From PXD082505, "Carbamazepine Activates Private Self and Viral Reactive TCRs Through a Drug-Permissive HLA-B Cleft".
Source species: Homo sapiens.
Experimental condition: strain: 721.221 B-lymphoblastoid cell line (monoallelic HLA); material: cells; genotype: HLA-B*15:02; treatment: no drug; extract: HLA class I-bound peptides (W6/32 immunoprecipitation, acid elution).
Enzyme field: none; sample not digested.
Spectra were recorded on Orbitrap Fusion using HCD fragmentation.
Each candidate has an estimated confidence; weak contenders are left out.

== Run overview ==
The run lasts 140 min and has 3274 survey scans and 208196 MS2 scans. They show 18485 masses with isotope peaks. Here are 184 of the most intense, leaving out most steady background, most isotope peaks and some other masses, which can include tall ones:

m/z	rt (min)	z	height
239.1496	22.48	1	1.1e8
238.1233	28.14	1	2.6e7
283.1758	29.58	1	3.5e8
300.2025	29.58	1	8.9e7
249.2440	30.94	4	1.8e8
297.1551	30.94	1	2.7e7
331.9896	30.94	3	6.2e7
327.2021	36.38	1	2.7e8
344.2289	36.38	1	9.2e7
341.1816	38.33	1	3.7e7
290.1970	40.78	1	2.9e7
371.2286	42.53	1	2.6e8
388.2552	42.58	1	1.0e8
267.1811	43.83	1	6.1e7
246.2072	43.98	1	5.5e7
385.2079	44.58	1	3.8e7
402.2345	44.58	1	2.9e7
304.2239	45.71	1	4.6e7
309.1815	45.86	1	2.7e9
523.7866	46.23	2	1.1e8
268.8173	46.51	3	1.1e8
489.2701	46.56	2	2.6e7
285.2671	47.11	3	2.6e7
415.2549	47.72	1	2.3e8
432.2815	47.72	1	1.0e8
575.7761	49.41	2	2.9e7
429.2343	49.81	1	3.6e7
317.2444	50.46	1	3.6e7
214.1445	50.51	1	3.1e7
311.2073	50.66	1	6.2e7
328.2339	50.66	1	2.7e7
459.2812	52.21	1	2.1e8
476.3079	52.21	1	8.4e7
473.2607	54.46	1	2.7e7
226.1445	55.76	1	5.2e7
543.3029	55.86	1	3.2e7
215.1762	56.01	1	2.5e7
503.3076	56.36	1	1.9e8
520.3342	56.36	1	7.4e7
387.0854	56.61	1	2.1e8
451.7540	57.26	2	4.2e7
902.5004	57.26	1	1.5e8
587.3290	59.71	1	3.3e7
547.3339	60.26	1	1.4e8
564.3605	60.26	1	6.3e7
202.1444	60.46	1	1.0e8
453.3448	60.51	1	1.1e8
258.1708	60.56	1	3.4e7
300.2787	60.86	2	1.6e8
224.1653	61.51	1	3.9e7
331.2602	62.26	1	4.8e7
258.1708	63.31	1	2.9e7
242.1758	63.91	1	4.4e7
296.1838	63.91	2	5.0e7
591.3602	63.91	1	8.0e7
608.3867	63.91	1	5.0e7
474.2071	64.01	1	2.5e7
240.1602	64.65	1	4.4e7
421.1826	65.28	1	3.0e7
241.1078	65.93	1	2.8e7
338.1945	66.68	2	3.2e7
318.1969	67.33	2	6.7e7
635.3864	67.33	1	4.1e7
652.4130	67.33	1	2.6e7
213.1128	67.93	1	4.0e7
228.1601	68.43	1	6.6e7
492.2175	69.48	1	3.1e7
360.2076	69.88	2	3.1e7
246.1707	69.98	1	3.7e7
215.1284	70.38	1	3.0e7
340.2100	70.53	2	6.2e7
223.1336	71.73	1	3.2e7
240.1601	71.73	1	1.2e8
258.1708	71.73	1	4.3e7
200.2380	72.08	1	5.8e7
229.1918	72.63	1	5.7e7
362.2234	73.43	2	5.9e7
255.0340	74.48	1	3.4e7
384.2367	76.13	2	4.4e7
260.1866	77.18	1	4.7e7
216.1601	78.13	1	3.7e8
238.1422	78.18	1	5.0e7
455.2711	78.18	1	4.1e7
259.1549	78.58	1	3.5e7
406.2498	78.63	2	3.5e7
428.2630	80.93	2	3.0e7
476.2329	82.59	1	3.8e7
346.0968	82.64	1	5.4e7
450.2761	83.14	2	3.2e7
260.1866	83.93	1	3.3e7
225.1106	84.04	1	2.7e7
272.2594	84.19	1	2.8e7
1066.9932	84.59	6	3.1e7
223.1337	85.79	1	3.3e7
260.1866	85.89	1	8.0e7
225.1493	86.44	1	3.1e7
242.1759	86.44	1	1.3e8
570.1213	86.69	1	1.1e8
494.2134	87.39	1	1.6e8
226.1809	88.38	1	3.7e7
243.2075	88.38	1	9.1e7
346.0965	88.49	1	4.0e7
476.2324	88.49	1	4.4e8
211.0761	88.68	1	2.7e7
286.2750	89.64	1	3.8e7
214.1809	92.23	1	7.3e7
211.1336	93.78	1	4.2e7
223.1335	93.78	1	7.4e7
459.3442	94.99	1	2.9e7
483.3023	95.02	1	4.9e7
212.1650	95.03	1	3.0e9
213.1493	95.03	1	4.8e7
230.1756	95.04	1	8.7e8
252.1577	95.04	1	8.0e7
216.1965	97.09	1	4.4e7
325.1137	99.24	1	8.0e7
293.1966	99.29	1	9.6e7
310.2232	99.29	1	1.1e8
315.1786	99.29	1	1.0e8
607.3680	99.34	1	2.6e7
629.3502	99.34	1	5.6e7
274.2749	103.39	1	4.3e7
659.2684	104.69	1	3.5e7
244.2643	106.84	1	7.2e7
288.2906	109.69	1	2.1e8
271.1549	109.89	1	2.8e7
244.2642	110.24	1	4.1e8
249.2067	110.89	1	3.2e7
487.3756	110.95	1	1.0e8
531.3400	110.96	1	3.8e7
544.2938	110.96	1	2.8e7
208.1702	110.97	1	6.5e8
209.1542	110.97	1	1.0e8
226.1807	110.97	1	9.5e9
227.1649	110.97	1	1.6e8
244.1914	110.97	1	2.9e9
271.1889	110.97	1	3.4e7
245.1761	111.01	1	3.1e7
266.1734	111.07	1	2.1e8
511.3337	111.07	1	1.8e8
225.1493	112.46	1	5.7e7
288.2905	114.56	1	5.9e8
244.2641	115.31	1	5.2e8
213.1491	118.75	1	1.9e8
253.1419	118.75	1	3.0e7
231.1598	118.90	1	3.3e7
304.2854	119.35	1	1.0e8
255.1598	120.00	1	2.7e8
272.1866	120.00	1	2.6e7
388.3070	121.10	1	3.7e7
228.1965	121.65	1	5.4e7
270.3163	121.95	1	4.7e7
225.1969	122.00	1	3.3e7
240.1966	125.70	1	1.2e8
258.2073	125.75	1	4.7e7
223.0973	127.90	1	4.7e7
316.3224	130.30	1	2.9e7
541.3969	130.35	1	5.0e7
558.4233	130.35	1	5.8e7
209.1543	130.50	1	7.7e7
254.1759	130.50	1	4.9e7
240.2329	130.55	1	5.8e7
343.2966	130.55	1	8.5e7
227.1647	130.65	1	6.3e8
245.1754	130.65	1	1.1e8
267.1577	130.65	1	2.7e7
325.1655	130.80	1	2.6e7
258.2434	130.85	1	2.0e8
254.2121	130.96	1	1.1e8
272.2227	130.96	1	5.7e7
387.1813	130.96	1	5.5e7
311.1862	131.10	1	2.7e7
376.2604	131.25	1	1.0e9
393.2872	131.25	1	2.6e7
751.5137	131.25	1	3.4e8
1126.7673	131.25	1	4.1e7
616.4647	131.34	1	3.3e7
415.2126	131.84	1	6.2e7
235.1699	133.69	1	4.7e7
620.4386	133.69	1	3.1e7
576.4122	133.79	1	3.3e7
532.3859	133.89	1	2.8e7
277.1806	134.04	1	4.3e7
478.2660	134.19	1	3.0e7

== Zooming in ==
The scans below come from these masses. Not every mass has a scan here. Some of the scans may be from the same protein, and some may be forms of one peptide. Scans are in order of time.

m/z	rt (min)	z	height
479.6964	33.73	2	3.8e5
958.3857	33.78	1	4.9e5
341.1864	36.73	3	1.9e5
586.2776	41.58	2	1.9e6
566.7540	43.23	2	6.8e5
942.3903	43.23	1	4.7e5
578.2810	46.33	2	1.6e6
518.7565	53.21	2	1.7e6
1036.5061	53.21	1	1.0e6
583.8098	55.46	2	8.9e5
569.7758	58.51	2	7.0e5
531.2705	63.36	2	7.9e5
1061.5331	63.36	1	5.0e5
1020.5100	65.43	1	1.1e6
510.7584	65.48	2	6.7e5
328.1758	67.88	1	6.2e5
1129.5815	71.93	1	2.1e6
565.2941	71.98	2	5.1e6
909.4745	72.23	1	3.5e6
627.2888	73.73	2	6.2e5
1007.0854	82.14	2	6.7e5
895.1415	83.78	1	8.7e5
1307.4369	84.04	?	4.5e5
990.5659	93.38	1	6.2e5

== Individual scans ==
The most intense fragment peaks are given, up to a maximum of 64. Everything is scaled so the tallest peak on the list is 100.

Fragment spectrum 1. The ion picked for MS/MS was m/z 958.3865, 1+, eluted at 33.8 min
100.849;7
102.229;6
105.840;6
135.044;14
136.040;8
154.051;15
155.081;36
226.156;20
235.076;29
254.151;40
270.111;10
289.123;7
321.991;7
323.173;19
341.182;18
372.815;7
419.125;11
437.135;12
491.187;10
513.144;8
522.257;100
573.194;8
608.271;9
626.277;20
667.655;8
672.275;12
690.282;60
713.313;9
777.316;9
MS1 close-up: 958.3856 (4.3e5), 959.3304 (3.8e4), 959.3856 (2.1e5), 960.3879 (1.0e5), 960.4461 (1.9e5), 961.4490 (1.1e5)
Top candidate: SM[Oxidation]SDPGVSY
Match probability: 0.98
From: Pyruvate dehydrogenase E1 component subunit alpha, somatic form, mitochondrial (PDHA1, P08559) (or a close relative)
Peak labels: 155.081 internal-PG, 235.076 b2, 254.151 internal-PGV, 270.111 internal-DPG, 341.182 internal-PGVS, 419.125 b4-H2O, 437.135 b4, 522.257 y5, 573.194 b6-H2O, 626.277 b7-CH4SO, 672.275 b7-H2O, 690.282 b7, 713.313 b8-CH4SO, 777.316 b8

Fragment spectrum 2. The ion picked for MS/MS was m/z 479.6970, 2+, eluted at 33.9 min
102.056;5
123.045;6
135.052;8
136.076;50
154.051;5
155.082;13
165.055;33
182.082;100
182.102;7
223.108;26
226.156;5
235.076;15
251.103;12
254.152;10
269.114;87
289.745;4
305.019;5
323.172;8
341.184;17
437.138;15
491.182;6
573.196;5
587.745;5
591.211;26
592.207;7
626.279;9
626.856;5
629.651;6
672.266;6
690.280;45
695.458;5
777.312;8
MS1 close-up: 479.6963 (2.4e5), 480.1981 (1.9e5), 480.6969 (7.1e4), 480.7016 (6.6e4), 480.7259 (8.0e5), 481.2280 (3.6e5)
Same neutral mass as scan 1, in a different charge state and at about the same time. Shared peaks include that scan's b2, b4, b7 and b8.
Top candidate: SM[Oxidation]SDPGVSY
Match probability: 0.99
From: Pyruvate dehydrogenase E1 component subunit alpha, somatic form, mitochondrial (PDHA1, P08559) (or a close relative)
Peak labels: 136.076 Imm-Y, 155.082 internal-PG, 182.082 y1, 235.076 b2, 251.103 y2-H2O, 254.152 internal-PGV, 269.114 y2, 341.184 internal-PGVS, 437.138 b4, 573.196 b6-H2O, 591.211 b6, 626.279 b7-CH4SO, 672.266 b7-H2O, 690.280 b7, 777.312 b8

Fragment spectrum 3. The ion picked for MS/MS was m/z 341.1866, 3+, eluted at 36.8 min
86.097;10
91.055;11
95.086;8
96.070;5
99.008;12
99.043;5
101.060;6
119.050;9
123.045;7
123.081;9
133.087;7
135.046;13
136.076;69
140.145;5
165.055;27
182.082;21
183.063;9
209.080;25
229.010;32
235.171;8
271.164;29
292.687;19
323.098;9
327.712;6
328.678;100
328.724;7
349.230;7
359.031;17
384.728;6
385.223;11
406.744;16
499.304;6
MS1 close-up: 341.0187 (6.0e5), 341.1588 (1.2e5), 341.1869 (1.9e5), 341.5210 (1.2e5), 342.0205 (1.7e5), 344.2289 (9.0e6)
Top candidate: DLRRDIAY
Match probability: 0.80
Alternative assignments: anything else (0.20)
From: General transcription factor 3C polypeptide 3 (GTF3C3, Q9Y5Q9), if the peptide is right
Peak labels: 86.097 Imm-L/I, 136.076 Imm-Y, 182.082 y1, 271.164 b4^2, 328.678 b5^2, 385.223 b3

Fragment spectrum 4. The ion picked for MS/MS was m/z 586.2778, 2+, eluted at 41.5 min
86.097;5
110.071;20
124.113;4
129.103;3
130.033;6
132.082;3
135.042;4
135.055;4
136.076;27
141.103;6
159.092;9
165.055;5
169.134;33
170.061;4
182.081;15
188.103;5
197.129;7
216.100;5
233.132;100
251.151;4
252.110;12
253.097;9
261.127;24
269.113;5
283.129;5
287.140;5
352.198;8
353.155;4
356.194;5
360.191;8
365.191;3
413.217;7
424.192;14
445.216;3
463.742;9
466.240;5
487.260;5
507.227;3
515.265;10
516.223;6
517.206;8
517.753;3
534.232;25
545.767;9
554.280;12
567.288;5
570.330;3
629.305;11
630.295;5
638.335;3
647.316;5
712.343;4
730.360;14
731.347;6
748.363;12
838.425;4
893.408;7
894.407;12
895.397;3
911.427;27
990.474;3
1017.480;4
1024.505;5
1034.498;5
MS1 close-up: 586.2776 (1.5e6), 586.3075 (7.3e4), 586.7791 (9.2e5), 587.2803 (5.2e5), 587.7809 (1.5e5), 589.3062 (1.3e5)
Top candidate: M[Oxidation]LYTIHNTY
Match probability: 0.99
From: rRNA N(6)-adenosine-methyltransferase METTL5 (METTL5, Q9NRN9)
Peak labels: 86.097 Imm-L/I, 110.071 Imm-H, 136.076 Imm-Y, 182.081 y1, 188.103 internal-NT-CO, 197.129 b2-CH4SO, 216.100 internal-NT, 233.132 a2, 251.151 internal-IH, 252.110 internal-HN, 261.127 b2, 283.129 y2, 352.198 internal-TIH, 353.155 internal-HNT, 360.191 b3-CH4SO, 365.191 internal-IHN, 424.192 b3, 445.216 b7^2, 466.240 internal-TIHN, 507.227 b4-H2O, 515.265 internal-YTIH, 516.223 y4-H2O, 517.206 y4-NH3, 534.232 y4, 554.280 precursor-CH4SO^2, 629.305 y5-H2O, 630.295 y5-NH3, 647.316 y5, 730.360 y6-H2O, 748.363 y6, 893.408 y7-H2O, 894.407 y7-NH3, 911.427 y7, 990.474 b8, 1024.505 y8

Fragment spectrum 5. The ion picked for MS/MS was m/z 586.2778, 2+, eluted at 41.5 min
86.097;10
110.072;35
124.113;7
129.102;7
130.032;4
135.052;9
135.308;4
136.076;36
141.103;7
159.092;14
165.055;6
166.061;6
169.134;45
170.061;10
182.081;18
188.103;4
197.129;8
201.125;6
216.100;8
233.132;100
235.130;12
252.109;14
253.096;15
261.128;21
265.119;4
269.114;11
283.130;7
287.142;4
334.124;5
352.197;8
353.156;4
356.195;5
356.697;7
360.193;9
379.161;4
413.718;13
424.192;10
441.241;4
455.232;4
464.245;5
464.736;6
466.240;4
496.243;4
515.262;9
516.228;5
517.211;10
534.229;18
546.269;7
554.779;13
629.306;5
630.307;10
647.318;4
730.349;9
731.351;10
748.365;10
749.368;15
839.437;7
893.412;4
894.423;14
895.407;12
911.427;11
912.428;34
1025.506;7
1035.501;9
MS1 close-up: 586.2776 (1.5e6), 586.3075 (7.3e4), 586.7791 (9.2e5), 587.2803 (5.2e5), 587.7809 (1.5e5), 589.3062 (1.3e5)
The same precursor as scan 4 and at about the same time. The peaks in common include scan 4's b2, b3, y1, y2, y4, y5, y6 and y7.
Top candidate: M[Oxidation]LYTIHNTY
Match probability: 0.99
From: rRNA N(6)-adenosine-methyltransferase METTL5 (METTL5, Q9NRN9)
Peak labels: 86.097 Imm-L/I, 110.072 Imm-H, 136.076 Imm-Y, 182.081 y1, 188.103 internal-NT-CO, 197.129 b2-CH4SO, 216.100 internal-NT, 233.132 a2, 252.109 internal-HN, 261.128 b2, 265.119 y2-H2O, 283.130 y2, 352.197 internal-TIH, 353.156 internal-HNT, 360.193 b3-CH4SO, 379.161 y3-H2O, 424.192 b3, 466.240 internal-TIHN, 515.262 internal-YTIH, 517.211 y4-NH3, 534.229 y4, 629.306 y5-H2O, 647.318 y5, 730.349 y6-H2O, 748.365 y6, 893.412 y7-H2O, 911.427 y7

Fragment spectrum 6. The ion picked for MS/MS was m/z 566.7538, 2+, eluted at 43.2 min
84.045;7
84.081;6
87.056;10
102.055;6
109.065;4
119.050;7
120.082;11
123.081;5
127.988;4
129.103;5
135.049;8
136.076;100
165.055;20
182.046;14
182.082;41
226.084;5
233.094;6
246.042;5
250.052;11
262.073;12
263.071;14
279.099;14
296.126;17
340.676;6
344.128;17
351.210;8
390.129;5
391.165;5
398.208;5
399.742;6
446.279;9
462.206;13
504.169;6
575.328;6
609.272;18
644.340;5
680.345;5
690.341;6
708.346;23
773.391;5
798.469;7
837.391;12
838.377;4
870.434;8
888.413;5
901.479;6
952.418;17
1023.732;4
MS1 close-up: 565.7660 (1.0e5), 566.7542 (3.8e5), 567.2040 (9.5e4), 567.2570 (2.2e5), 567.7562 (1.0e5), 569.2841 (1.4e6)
Top candidate: DM[Oxidation]KAFVENY
Match probability: 0.99
From: Vacuolar protein sorting-associated protein 45 (VPS45, Q9NRW7)
Peak labels: 84.045 Imm-E-H2O, 84.081 Imm-K-NH3, 87.056 Imm-N, 102.055 Imm-E, 120.082 Imm-F, 136.076 Imm-Y, 182.082 y1, 263.071 b2, 279.099 y2-NH3, 296.126 y2, 391.165 b3, 398.208 b4-CH4SO, 446.279 internal-KAFV, 462.206 b4, 609.272 b5, 644.340 b6-CH4SO, 680.345 a6, 690.341 b6-H2O, 708.346 b6, 773.391 b7-CH4SO, 837.391 b7, 870.434 y7

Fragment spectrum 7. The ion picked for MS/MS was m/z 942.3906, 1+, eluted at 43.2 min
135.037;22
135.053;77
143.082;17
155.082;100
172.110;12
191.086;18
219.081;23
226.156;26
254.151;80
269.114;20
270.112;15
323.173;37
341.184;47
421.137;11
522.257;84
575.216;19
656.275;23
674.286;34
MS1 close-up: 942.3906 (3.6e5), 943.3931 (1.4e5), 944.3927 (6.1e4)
Relative to scan 1, this peptide measures about 16.00 Da lighter. Shared peaks include scan 1's y5. Shifted by that mass: that scan's b2 to 219.081, b4 to 421.137, b7 to 674.286.
Top candidate: SMSDPGVSY
Match probability: 0.99
From: Pyruvate dehydrogenase E1 component subunit alpha, somatic form, mitochondrial (PDHA1, P08559) (or a close relative)
Peak labels: 191.086 a2, 219.081 b2, 254.151 internal-PGV, 269.114 y2, 270.112 internal-DPG, 341.184 internal-PGVS, 421.137 b4, 522.257 y5, 575.216 b6, 656.275 b7-H2O, 674.286 b7

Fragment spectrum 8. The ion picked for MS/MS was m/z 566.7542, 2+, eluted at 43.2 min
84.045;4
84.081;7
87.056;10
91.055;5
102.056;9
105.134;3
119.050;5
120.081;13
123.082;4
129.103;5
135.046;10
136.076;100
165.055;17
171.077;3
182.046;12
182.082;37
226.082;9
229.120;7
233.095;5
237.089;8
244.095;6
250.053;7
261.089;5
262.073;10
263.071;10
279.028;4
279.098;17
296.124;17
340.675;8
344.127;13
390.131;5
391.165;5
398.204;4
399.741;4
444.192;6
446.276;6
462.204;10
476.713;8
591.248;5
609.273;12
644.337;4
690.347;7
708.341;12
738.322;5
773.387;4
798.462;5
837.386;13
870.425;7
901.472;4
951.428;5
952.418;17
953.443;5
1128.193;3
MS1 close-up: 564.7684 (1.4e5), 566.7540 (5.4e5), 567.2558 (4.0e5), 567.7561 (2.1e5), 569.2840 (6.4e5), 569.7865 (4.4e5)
Same precursor as scan 6 and at about the same time. Shared peaks include that scan's b2, b3, b4, b5, b6, b7, y1 and y2.
Top candidate: DM[Oxidation]KAFVENY
Match probability: 0.99
From: Vacuolar protein sorting-associated protein 45 (VPS45, Q9NRW7)
Peak labels: 84.045 Imm-E-H2O, 84.081 Imm-K-NH3, 87.056 Imm-N, 102.056 Imm-E, 120.081 Imm-F, 136.076 Imm-Y, 182.082 y1, 226.082 internal-EN-H2O, 229.120 internal-VE, 244.095 internal-EN, 263.071 b2, 279.098 y2-NH3, 296.124 y2, 391.165 b3, 398.204 b4-CH4SO, 444.192 b4-H2O, 446.276 internal-KAFV, 462.204 b4, 609.273 b5, 708.341 b6, 773.387 b7-CH4SO, 837.386 b7, 951.428 b8

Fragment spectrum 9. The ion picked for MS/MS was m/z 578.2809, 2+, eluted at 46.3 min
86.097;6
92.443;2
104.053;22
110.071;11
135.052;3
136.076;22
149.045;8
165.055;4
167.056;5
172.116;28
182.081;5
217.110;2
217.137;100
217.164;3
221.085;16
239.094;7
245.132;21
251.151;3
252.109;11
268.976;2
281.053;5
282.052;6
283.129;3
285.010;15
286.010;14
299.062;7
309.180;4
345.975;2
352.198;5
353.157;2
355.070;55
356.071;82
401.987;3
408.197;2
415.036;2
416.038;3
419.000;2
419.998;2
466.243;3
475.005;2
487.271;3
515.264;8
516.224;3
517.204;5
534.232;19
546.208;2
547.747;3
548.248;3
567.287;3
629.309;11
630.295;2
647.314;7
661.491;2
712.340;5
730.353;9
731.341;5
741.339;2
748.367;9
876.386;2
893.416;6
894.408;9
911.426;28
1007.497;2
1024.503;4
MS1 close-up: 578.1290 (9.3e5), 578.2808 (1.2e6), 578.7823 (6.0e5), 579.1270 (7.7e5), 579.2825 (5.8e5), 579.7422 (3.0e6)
Compared with scan 4, this peptide measures about 15.99 Da lighter. Shared peaks include that scan's y1, y2, y4, y5, y6, y7 and y8. Shifted by that mass: scan 4's b2 to 245.132, b3 to 408.197.
Top candidate: MLYTIHNTY
Match probability: 0.99
From: rRNA N(6)-adenosine-methyltransferase METTL5 (METTL5, Q9NRN9)
Peak labels: 86.097 Imm-L/I, 104.053 Imm-M, 110.071 Imm-H, 136.076 Imm-Y, 182.081 y1, 217.137 a2, 245.132 b2, 251.151 internal-IH, 252.109 internal-HN, 283.129 y2, 352.198 internal-TIH, 353.157 internal-HNT, 408.197 b3, 466.243 internal-TIHN, 515.264 internal-YTIH, 516.224 y4-H2O, 517.204 y4-NH3, 534.232 y4, 629.309 y5-H2O, 630.295 y5-NH3, 647.314 y5, 730.353 y6-H2O, 731.341 y6-NH3, 748.367 y6, 893.416 y7-H2O, 894.408 y7-NH3, 911.426 y7, 1007.497 y8-NH3, 1024.503 y8

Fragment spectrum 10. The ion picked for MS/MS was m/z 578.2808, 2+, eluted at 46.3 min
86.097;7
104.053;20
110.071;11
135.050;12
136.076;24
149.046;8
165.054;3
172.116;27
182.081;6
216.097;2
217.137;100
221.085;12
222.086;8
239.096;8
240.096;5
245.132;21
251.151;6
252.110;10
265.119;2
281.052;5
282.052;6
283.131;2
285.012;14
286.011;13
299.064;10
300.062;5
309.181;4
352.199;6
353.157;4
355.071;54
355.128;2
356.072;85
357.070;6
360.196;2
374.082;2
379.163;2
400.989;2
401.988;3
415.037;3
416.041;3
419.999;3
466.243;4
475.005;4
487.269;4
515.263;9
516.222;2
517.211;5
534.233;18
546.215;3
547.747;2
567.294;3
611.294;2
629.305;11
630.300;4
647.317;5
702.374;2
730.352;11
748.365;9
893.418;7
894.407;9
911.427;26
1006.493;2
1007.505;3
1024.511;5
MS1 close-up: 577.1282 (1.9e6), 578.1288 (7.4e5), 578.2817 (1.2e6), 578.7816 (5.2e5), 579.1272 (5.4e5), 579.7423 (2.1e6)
Same precursor as scan 9 and at about the same time. Recurring here: scan 9's b2, y1, y2, y4, y5, y6, y7 and y8.
Top candidate: MLYTIHNTY
Match probability: 0.99
From: rRNA N(6)-adenosine-methyltransferase METTL5 (METTL5, Q9NRN9)
Peak labels: 86.097 Imm-L/I, 104.053 Imm-M, 110.071 Imm-H, 136.076 Imm-Y, 182.081 y1, 216.097 internal-NT, 217.137 a2, 245.132 b2, 251.151 internal-IH, 252.110 internal-HN, 265.119 y2-H2O, 283.131 y2, 352.199 internal-TIH, 353.157 internal-HNT, 379.163 y3-H2O, 466.243 internal-TIHN, 515.263 internal-YTIH, 516.222 y4-H2O, 534.233 y4, 629.305 y5-H2O, 647.317 y5, 730.352 y6-H2O, 748.365 y6, 893.418 y7-H2O, 894.407 y7-NH3, 911.427 y7, 1006.493 y8-H2O, 1024.511 y8

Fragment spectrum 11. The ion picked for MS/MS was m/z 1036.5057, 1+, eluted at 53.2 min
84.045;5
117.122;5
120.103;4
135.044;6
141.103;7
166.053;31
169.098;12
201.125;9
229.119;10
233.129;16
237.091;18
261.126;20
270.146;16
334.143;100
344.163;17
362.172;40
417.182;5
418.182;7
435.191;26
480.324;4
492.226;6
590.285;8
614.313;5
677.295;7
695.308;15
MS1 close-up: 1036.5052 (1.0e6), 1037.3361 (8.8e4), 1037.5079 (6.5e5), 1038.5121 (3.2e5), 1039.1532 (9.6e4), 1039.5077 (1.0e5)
Top candidate: EVIPYTPAM[Oxidation]
Match probability: 0.99
From: Heme oxygenase 1 (HMOX1, P09601)
Peak labels: 84.045 Imm-E-H2O, 141.103 internal-PA-CO, 166.053 y1, 169.098 internal-PA, 201.125 a2, 229.119 b2, 233.129 internal-PY-CO, 237.091 y2, 261.126 internal-PY, 270.146 y3-CH4SO, 334.143 y3, 344.163 internal-PYT-H2O, 362.172 internal-PYT, 417.182 y4-H2O, 435.191 y4, 677.295 y6-H2O, 695.308 y6

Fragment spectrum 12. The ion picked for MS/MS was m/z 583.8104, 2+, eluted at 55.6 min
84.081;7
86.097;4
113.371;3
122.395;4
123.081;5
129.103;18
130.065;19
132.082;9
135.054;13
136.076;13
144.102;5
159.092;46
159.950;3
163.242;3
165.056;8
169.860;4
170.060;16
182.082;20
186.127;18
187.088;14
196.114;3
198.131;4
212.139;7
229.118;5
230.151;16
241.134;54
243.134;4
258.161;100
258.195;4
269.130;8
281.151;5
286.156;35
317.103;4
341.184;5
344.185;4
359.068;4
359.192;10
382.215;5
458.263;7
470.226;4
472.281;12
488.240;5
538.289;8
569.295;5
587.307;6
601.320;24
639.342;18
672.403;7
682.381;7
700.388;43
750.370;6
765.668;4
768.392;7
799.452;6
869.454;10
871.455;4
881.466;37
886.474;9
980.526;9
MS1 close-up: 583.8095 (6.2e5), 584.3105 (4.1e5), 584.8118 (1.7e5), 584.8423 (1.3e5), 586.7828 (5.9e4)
Top candidate: WVLETKEVY
Match probability: 0.99
From: WD repeat-containing protein 43 (WDR43, Q15061)
Peak labels: 84.081 Imm-K-NH3, 86.097 Imm-L/I, 136.076 Imm-Y, 159.092 Imm-W, 182.082 y1, 212.139 internal-TK-H2O, 229.118 internal-EV, 230.151 internal-TK, 243.134 internal-LE, 258.161 a2, 281.151 y2, 286.156 b2, 341.184 internal-ETK-H2O, 344.185 internal-LET, 359.192 internal-ETK, 458.263 internal-TKEV, 472.281 internal-LETK, 488.240 internal-ETKE, 538.289 y4, 639.342 y5, 750.370 y6-H2O, 768.392 y6, 869.454 b7-NH3, 881.466 y7, 886.474 b7, 980.526 y8

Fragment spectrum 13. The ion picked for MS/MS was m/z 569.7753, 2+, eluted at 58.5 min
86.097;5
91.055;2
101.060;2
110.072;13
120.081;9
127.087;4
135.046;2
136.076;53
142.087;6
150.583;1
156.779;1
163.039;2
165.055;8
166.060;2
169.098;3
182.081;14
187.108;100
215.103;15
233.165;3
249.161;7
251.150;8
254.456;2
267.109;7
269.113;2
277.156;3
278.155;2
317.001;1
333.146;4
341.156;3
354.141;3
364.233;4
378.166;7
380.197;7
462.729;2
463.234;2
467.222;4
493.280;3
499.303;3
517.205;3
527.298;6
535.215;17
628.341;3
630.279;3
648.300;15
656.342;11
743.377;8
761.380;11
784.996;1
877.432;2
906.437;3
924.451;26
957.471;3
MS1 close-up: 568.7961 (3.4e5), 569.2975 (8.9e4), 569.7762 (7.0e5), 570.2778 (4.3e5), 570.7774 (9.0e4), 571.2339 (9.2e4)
Top candidate: DVYLLHESY
Match probability: 0.99
From: Mannosyl-oligosaccharide 1,2-alpha-mannosidase IA (MAN1A1, P33908)
Peak labels: 86.097 Imm-L/I, 110.072 Imm-H, 136.076 Imm-Y, 182.081 y1, 187.108 a2, 215.103 b2, 249.161 internal-YL-CO, 251.150 internal-LH, 267.109 internal-HE, 269.113 y2, 277.156 internal-YL, 354.141 internal-HES, 364.233 internal-LLH, 378.166 b3, 462.729 y7^2, 463.234 y7^2 13C, 467.222 internal-LHES, 493.280 internal-LLHE, 517.205 y4-H2O, 527.298 internal-YLLH, 535.215 y4, 648.300 y5, 743.377 y6-H2O, 761.380 y6, 906.437 y7-H2O, 924.451 y7, 957.471 b8

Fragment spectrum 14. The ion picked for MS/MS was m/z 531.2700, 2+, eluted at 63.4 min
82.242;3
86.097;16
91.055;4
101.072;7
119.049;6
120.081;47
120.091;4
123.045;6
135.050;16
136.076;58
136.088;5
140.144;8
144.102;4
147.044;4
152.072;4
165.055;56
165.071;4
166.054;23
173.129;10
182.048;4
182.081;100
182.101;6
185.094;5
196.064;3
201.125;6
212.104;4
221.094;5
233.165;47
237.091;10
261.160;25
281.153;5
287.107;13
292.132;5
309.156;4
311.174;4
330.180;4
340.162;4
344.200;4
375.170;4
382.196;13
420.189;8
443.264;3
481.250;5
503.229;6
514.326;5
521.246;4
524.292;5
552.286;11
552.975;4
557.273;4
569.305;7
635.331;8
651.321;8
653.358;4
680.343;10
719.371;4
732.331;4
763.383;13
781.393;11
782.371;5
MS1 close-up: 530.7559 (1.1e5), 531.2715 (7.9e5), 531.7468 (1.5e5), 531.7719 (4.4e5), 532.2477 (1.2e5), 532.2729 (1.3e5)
Top candidate: FLYGAQTVY
Match probability: 0.99
From: Flap endonuclease GEN homolog 1 (GEN1, Q17RS7)
Peak labels: 86.097 Imm-L/I, 101.072 Imm-Q, 120.081 Imm-F, 136.076 Imm-Y, 173.129 internal-TV-CO, 182.081 y1, 201.125 internal-TV, 221.094 internal-YG, 233.165 a2, 261.160 b2, 281.153 y2, 292.132 internal-YGA, 382.196 y3, 420.189 internal-YGAQ, 481.250 b4, 524.292 a5, 552.286 b5, 680.343 b6, 763.383 b7-H2O, 781.393 b7

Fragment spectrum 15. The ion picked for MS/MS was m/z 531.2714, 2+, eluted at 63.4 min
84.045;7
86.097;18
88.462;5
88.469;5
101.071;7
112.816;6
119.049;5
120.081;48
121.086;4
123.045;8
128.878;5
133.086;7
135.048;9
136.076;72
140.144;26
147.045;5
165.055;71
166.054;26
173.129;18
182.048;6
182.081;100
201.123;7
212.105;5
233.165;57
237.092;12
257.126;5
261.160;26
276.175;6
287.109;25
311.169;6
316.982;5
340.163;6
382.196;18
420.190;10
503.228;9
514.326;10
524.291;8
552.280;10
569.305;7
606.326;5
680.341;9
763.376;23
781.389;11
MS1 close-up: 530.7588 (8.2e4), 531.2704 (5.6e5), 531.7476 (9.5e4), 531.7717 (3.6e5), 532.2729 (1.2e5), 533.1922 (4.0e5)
The same precursor as scan 14 and at about the same time. Shared peaks include that scan's b2, b5, b6, b7, y1 and y3.
Top candidate: FLYGAQTVY
Match probability: 0.98
From: Flap endonuclease GEN homolog 1 (GEN1, Q17RS7)
Peak labels: 84.045 Imm-Q-NH3, 86.097 Imm-L/I, 101.071 Imm-Q, 120.081 Imm-F, 121.086 Imm-F 13C, 136.076 Imm-Y, 173.129 internal-TV-CO, 182.081 y1, 201.123 internal-TV, 233.165 a2, 257.126 internal-GAQ, 261.160 b2, 382.196 y3, 420.190 internal-YGAQ, 552.280 b5, 680.341 b6, 763.376 b7-H2O, 781.389 b7

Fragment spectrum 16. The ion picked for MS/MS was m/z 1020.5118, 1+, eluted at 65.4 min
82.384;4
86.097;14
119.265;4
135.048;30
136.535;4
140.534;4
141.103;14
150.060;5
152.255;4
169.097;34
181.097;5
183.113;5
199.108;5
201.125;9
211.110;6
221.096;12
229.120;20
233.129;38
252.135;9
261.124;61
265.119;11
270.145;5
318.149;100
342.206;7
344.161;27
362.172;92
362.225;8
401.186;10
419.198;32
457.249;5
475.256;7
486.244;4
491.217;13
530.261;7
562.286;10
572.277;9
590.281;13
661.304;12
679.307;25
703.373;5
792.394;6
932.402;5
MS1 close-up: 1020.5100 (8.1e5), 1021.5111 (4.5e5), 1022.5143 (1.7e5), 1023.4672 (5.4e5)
Against scan 11, the neutral mass is about 15.99 Da lighter. The peaks in common include scan 11's b2. Shifted by that mass: scan 11's y1 to 150.060, y2 to 221.096, y3 to 318.149, y4 to 419.198, y6 to 679.307.
Top candidate: EVIPYTPAM
Match probability: 0.99
From: Heme oxygenase 1 (HMOX1, P09601)
Peak labels: 86.097 Imm-L/I, 150.060 y1, 201.125 a2, 221.096 y2, 229.120 b2, 252.135 internal-TPA-H2O, 270.145 internal-TPA, 318.149 y3, 342.206 b3, 344.161 internal-PYT-H2O, 362.172 internal-PYT, 401.186 y4-H2O, 419.198 y4, 475.256 internal-IPYT, 530.261 internal-PYTPA, 661.304 y6-H2O, 679.307 y6, 703.373 b6, 792.394 y7

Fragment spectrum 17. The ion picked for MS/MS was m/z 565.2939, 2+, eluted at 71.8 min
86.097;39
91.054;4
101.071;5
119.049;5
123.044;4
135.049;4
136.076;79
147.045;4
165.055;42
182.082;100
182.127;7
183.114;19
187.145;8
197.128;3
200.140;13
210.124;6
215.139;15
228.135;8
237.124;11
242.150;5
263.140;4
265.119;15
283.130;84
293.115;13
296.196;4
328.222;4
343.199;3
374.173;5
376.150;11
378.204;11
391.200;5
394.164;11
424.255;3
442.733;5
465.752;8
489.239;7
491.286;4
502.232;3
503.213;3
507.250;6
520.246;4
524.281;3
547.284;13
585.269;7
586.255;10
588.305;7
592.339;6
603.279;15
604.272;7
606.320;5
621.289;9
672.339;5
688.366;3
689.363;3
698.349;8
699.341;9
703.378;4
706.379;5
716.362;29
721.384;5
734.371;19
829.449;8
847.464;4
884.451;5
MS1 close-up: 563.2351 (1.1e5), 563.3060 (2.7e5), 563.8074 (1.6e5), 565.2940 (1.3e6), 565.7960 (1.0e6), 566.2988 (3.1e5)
Top candidate: QVYETLLTY
Match probability: 0.99
From: Tubulin-specific chaperone D (TBCD, Q9BTW9)
Peak labels: 86.097 Imm-L/I, 101.071 a1, 136.076 Imm-Y, 182.082 y1, 187.145 internal-TL-CO, 197.128 internal-TL-H2O, 200.140 a2, 210.124 b2-H2O, 215.139 internal-TL, 228.135 b2, 263.140 internal-VY, 265.119 y2-H2O, 283.130 y2, 293.115 internal-YE, 328.222 internal-TLL, 374.173 b3-NH3, 376.150 internal-YET-H2O, 378.204 y3-H2O, 391.200 b3, 394.164 internal-YET, 491.286 y4-H2O, 502.232 b4-H2O, 503.213 b4-NH3, 507.250 internal-YETL, 520.246 b4, 592.339 y5-H2O, 603.279 b5-H2O, 621.289 b5, 706.379 a6, 716.362 b6-H2O, 721.384 y6-H2O, 734.371 b6, 829.449 b7-H2O, 847.464 b7, 884.451 y7-H2O

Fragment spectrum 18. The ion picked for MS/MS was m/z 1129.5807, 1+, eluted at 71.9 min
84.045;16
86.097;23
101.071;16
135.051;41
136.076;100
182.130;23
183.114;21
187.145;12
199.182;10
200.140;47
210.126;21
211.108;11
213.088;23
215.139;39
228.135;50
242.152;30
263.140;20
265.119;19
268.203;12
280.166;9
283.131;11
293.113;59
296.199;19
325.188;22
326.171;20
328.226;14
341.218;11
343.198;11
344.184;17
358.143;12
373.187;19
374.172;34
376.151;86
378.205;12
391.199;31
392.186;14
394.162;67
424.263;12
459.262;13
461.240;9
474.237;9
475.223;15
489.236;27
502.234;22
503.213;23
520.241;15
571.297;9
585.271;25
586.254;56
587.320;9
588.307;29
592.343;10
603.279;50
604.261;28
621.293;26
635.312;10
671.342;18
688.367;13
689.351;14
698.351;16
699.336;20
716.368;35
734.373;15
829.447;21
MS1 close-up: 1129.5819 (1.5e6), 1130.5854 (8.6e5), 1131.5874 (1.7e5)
The same neutral mass as scan 17, in a different charge state and at about the same time. Shared peaks include that scan's b2, b3, b4, b5, b6 and y2.
Top candidate: QVYETLLTY
Match probability: 0.99
From: Tubulin-specific chaperone D (TBCD, Q9BTW9)
Peak labels: 84.045 Imm-E-H2O, 86.097 Imm-L/I, 101.071 a1, 136.076 Imm-Y, 200.140 a2, 228.135 b2, 265.119 y2-H2O, 283.131 y2, 326.171 internal-ETL-H2O, 328.226 internal-TLL, 344.184 internal-ETL, 374.172 internal-VYE-H2O, 376.151 internal-YET-H2O, 378.205 y3-H2O, 391.199 b3, 392.186 internal-VYE, 394.162 internal-YET, 502.234 b4-H2O, 503.213 b4-NH3, 520.241 b4, 592.343 y5-H2O, 603.279 b5-H2O, 604.261 b5-NH3, 621.293 b5, 716.368 b6-H2O, 734.373 b6, 829.447 b7-H2O

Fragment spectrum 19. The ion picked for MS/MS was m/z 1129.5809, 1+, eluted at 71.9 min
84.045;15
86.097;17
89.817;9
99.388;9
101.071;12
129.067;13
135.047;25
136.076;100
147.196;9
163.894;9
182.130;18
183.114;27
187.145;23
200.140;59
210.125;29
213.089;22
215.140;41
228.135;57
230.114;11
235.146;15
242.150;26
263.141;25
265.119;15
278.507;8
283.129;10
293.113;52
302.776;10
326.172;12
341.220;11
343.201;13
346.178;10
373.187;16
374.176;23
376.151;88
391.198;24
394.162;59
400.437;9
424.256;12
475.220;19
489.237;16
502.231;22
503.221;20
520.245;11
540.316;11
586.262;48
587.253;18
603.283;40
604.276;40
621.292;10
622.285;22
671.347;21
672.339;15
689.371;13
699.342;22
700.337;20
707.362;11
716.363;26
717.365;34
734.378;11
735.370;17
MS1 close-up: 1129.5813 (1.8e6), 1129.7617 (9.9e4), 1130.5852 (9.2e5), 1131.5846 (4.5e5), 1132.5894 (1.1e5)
Same precursor as scan 18 and at about the same time. Recurring here: that scan's b2, b3, b4, b5, b6 and y2.
Top candidate: QVYETLLTY
Match probability: 0.99
From: Tubulin-specific chaperone D (TBCD, Q9BTW9)
Peak labels: 84.045 Imm-E-H2O, 86.097 Imm-L/I, 101.071 a1, 136.076 Imm-Y, 200.140 a2, 228.135 b2, 265.119 y2-H2O, 283.129 y2, 376.151 internal-YET-H2O, 391.198 b3, 394.162 internal-YET, 502.231 b4-H2O, 503.221 b4-NH3, 520.245 b4, 603.283 b5-H2O, 621.292 b5, 716.363 b6-H2O, 734.378 b6

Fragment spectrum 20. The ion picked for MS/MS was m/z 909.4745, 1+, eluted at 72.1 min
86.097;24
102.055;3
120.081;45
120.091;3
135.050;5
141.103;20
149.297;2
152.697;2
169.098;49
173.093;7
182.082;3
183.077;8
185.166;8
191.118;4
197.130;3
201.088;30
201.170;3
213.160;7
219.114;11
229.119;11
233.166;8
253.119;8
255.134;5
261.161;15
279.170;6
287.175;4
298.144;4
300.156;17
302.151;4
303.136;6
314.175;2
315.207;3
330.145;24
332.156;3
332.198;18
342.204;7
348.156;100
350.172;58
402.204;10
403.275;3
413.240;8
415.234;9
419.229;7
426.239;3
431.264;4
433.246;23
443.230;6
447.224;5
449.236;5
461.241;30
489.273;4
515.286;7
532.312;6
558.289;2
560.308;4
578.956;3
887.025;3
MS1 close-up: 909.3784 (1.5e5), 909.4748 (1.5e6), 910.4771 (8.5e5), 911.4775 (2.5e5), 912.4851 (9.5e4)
Top candidate: EAFLVPAY
Match probability: 0.95
From: Gamma-secretase subunit PEN-2 (PSENEN, Q9NZ42)
Peak labels: 86.097 Imm-L/I, 102.055 a1, 120.081 Imm-F, 141.103 internal-PA-CO, 169.098 internal-PA, 173.093 a2, 182.082 y1, 185.166 internal-LV-CO, 191.118 internal-AF-CO, 197.130 internal-VP, 201.088 b2, 213.160 internal-LV, 219.114 internal-AF, 233.166 internal-FL-CO, 253.119 y2, 261.161 internal-FL, 332.198 internal-AFL, 348.156 b3, 350.172 y3, 431.264 internal-AFLV, 433.246 a4, 443.230 b4-H2O, 449.236 y4, 461.241 b4, 532.312 a5, 560.308 b5

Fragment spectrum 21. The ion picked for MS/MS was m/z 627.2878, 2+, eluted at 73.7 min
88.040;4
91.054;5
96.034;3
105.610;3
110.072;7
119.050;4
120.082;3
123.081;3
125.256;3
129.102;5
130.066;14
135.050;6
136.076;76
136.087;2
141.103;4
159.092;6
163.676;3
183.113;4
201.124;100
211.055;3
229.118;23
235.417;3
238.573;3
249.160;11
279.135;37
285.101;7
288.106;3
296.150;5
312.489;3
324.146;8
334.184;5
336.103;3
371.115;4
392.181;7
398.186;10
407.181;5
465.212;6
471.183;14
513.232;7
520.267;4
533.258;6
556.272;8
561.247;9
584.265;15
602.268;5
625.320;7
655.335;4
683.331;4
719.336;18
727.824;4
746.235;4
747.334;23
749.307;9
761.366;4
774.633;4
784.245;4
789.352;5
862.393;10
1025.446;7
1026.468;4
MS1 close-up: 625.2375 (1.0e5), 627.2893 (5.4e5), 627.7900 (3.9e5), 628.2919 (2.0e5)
Top candidate: DLYLM[Oxidation]HWPY
Match probability: 0.99
From: Aldo-keto reductase family 1 member A1 (AKR1A1, P14550)
Peak labels: 88.040 a1, 110.072 Imm-H, 136.076 Imm-Y, 159.092 Imm-W, 201.124 a2, 229.118 b2, 279.135 y2, 285.101 internal-M[Oxidation]H, 296.150 internal-HW-CO, 324.146 internal-HW, 392.181 b3, 398.186 internal-LM[Oxidation]H, 465.212 y3, 471.183 internal-M[Oxidation]HW, 513.232 y7^2, 561.247 internal-YLM[Oxidation]H, 584.265 y4-H2O, 602.268 y4, 749.307 y5, 761.366 a6, 789.352 b6, 862.393 y6, 1025.446 y7

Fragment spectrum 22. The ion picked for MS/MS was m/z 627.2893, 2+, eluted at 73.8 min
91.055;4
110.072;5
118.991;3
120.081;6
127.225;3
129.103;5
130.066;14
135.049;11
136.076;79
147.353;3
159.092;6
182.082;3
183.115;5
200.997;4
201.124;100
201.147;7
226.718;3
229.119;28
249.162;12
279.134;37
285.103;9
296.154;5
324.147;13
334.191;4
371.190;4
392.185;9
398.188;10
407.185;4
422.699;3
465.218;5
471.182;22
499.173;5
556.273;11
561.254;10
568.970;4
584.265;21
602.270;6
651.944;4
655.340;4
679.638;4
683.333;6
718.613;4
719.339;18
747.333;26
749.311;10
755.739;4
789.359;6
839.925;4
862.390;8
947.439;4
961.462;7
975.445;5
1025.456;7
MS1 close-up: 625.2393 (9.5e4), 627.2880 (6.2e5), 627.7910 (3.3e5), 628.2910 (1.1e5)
The same precursor as scan 21 and at about the same time. Shared peaks include that scan's b3, b6, y2, y3, y4, y5, y6 and y7.
Top candidate: DLYLM[Oxidation]HWPY
Match probability: 0.99
From: Aldo-keto reductase family 1 member A1 (AKR1A1, P14550)
Peak labels: 110.072 Imm-H, 136.076 Imm-Y, 159.092 Imm-W, 182.082 y1, 201.124 a2, 229.119 b2, 279.134 y2, 285.103 internal-M[Oxidation]H, 324.147 internal-HW, 392.185 b3, 398.188 internal-LM[Oxidation]H, 465.218 y3, 471.182 internal-M[Oxidation]HW, 561.254 internal-YLM[Oxidation]H, 584.265 y4-H2O, 602.270 y4, 749.311 y5, 789.359 b6, 862.390 y6, 961.462 y7-CH4SO, 975.445 b7, 1025.456 y7

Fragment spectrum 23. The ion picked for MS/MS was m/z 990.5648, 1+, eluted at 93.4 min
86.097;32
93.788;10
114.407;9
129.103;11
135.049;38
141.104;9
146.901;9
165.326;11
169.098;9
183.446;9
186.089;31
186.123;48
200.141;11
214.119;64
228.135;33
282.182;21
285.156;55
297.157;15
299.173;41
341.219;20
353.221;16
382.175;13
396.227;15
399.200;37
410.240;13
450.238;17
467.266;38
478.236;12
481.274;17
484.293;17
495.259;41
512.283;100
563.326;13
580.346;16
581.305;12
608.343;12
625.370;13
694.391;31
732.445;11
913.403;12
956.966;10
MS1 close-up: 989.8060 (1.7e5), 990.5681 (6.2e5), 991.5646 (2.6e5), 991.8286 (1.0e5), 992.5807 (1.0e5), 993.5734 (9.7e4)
Top candidate: NVANLISIF
Match probability: 0.90
From: Immediate early response gene 5 protein (IER5, Q5VY09)
Peak labels: 86.097 Imm-L/I, 186.089 internal-AN, 186.123 a2, 200.141 internal-NL-CO, 214.119 b2, 228.135 internal-NL, 285.156 b3, 299.173 internal-ANL, 341.219 internal-NLI, 382.175 b4-NH3, 399.200 b4, 484.293 a5, 495.259 b5-NH3, 512.283 b5, 608.343 b6-NH3, 625.370 b6, 694.391 b7-H2O

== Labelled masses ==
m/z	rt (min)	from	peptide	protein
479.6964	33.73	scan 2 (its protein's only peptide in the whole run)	SM[Oxidation]SDPGVSY	PDHA1 (or a close relative) (rests on one peptide)
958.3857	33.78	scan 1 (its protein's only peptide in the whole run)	SM[Oxidation]SDPGVSY	PDHA1 (or a close relative) (rests on one peptide)
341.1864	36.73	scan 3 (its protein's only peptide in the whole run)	DLRRDIAY (uncertain)	GTF3C3, if the peptide is right (rests on one peptide)
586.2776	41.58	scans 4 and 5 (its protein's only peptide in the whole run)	M[Oxidation]LYTIHNTY	METTL5 (rests on one peptide)
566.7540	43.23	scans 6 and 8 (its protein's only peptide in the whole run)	DM[Oxidation]KAFVENY	VPS45 (rests on one peptide)
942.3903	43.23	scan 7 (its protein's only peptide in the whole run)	SMSDPGVSY	PDHA1 (or a close relative) (rests on one peptide)
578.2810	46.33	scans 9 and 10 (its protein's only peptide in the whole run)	MLYTIHNTY	METTL5 (rests on one peptide)
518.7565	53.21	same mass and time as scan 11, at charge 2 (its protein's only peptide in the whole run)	EVIPYTPAM[Oxidation]	HMOX1 (rests on one peptide)
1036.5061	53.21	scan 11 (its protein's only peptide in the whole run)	EVIPYTPAM[Oxidation]	HMOX1 (rests on one peptide)
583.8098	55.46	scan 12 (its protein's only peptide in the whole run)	WVLETKEVY	WDR43 (rests on one peptide)
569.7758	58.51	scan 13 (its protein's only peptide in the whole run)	DVYLLHESY	MAN1A1 (rests on one peptide)
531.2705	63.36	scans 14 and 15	FLYGAQTVY	GEN1
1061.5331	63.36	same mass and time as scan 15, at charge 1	FLYGAQTVY	GEN1
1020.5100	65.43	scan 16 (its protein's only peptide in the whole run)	EVIPYTPAM	HMOX1 (rests on one peptide)
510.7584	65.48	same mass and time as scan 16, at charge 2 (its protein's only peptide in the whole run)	EVIPYTPAM	HMOX1 (rests on one peptide)
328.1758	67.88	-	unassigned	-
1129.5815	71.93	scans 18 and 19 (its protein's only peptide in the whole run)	QVYETLLTY	TBCD (rests on one peptide)
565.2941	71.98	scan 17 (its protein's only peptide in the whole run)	QVYETLLTY	TBCD (rests on one peptide)
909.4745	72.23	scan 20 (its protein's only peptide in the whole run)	EAFLVPAY	PSENEN (rests on one peptide)
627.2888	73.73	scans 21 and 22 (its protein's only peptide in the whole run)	DLYLM[Oxidation]HWPY	AKR1A1 (rests on one peptide)
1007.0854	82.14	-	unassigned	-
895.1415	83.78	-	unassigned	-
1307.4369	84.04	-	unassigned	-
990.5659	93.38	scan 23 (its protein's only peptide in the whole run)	NVANLISIF	IER5 (rests on one peptide)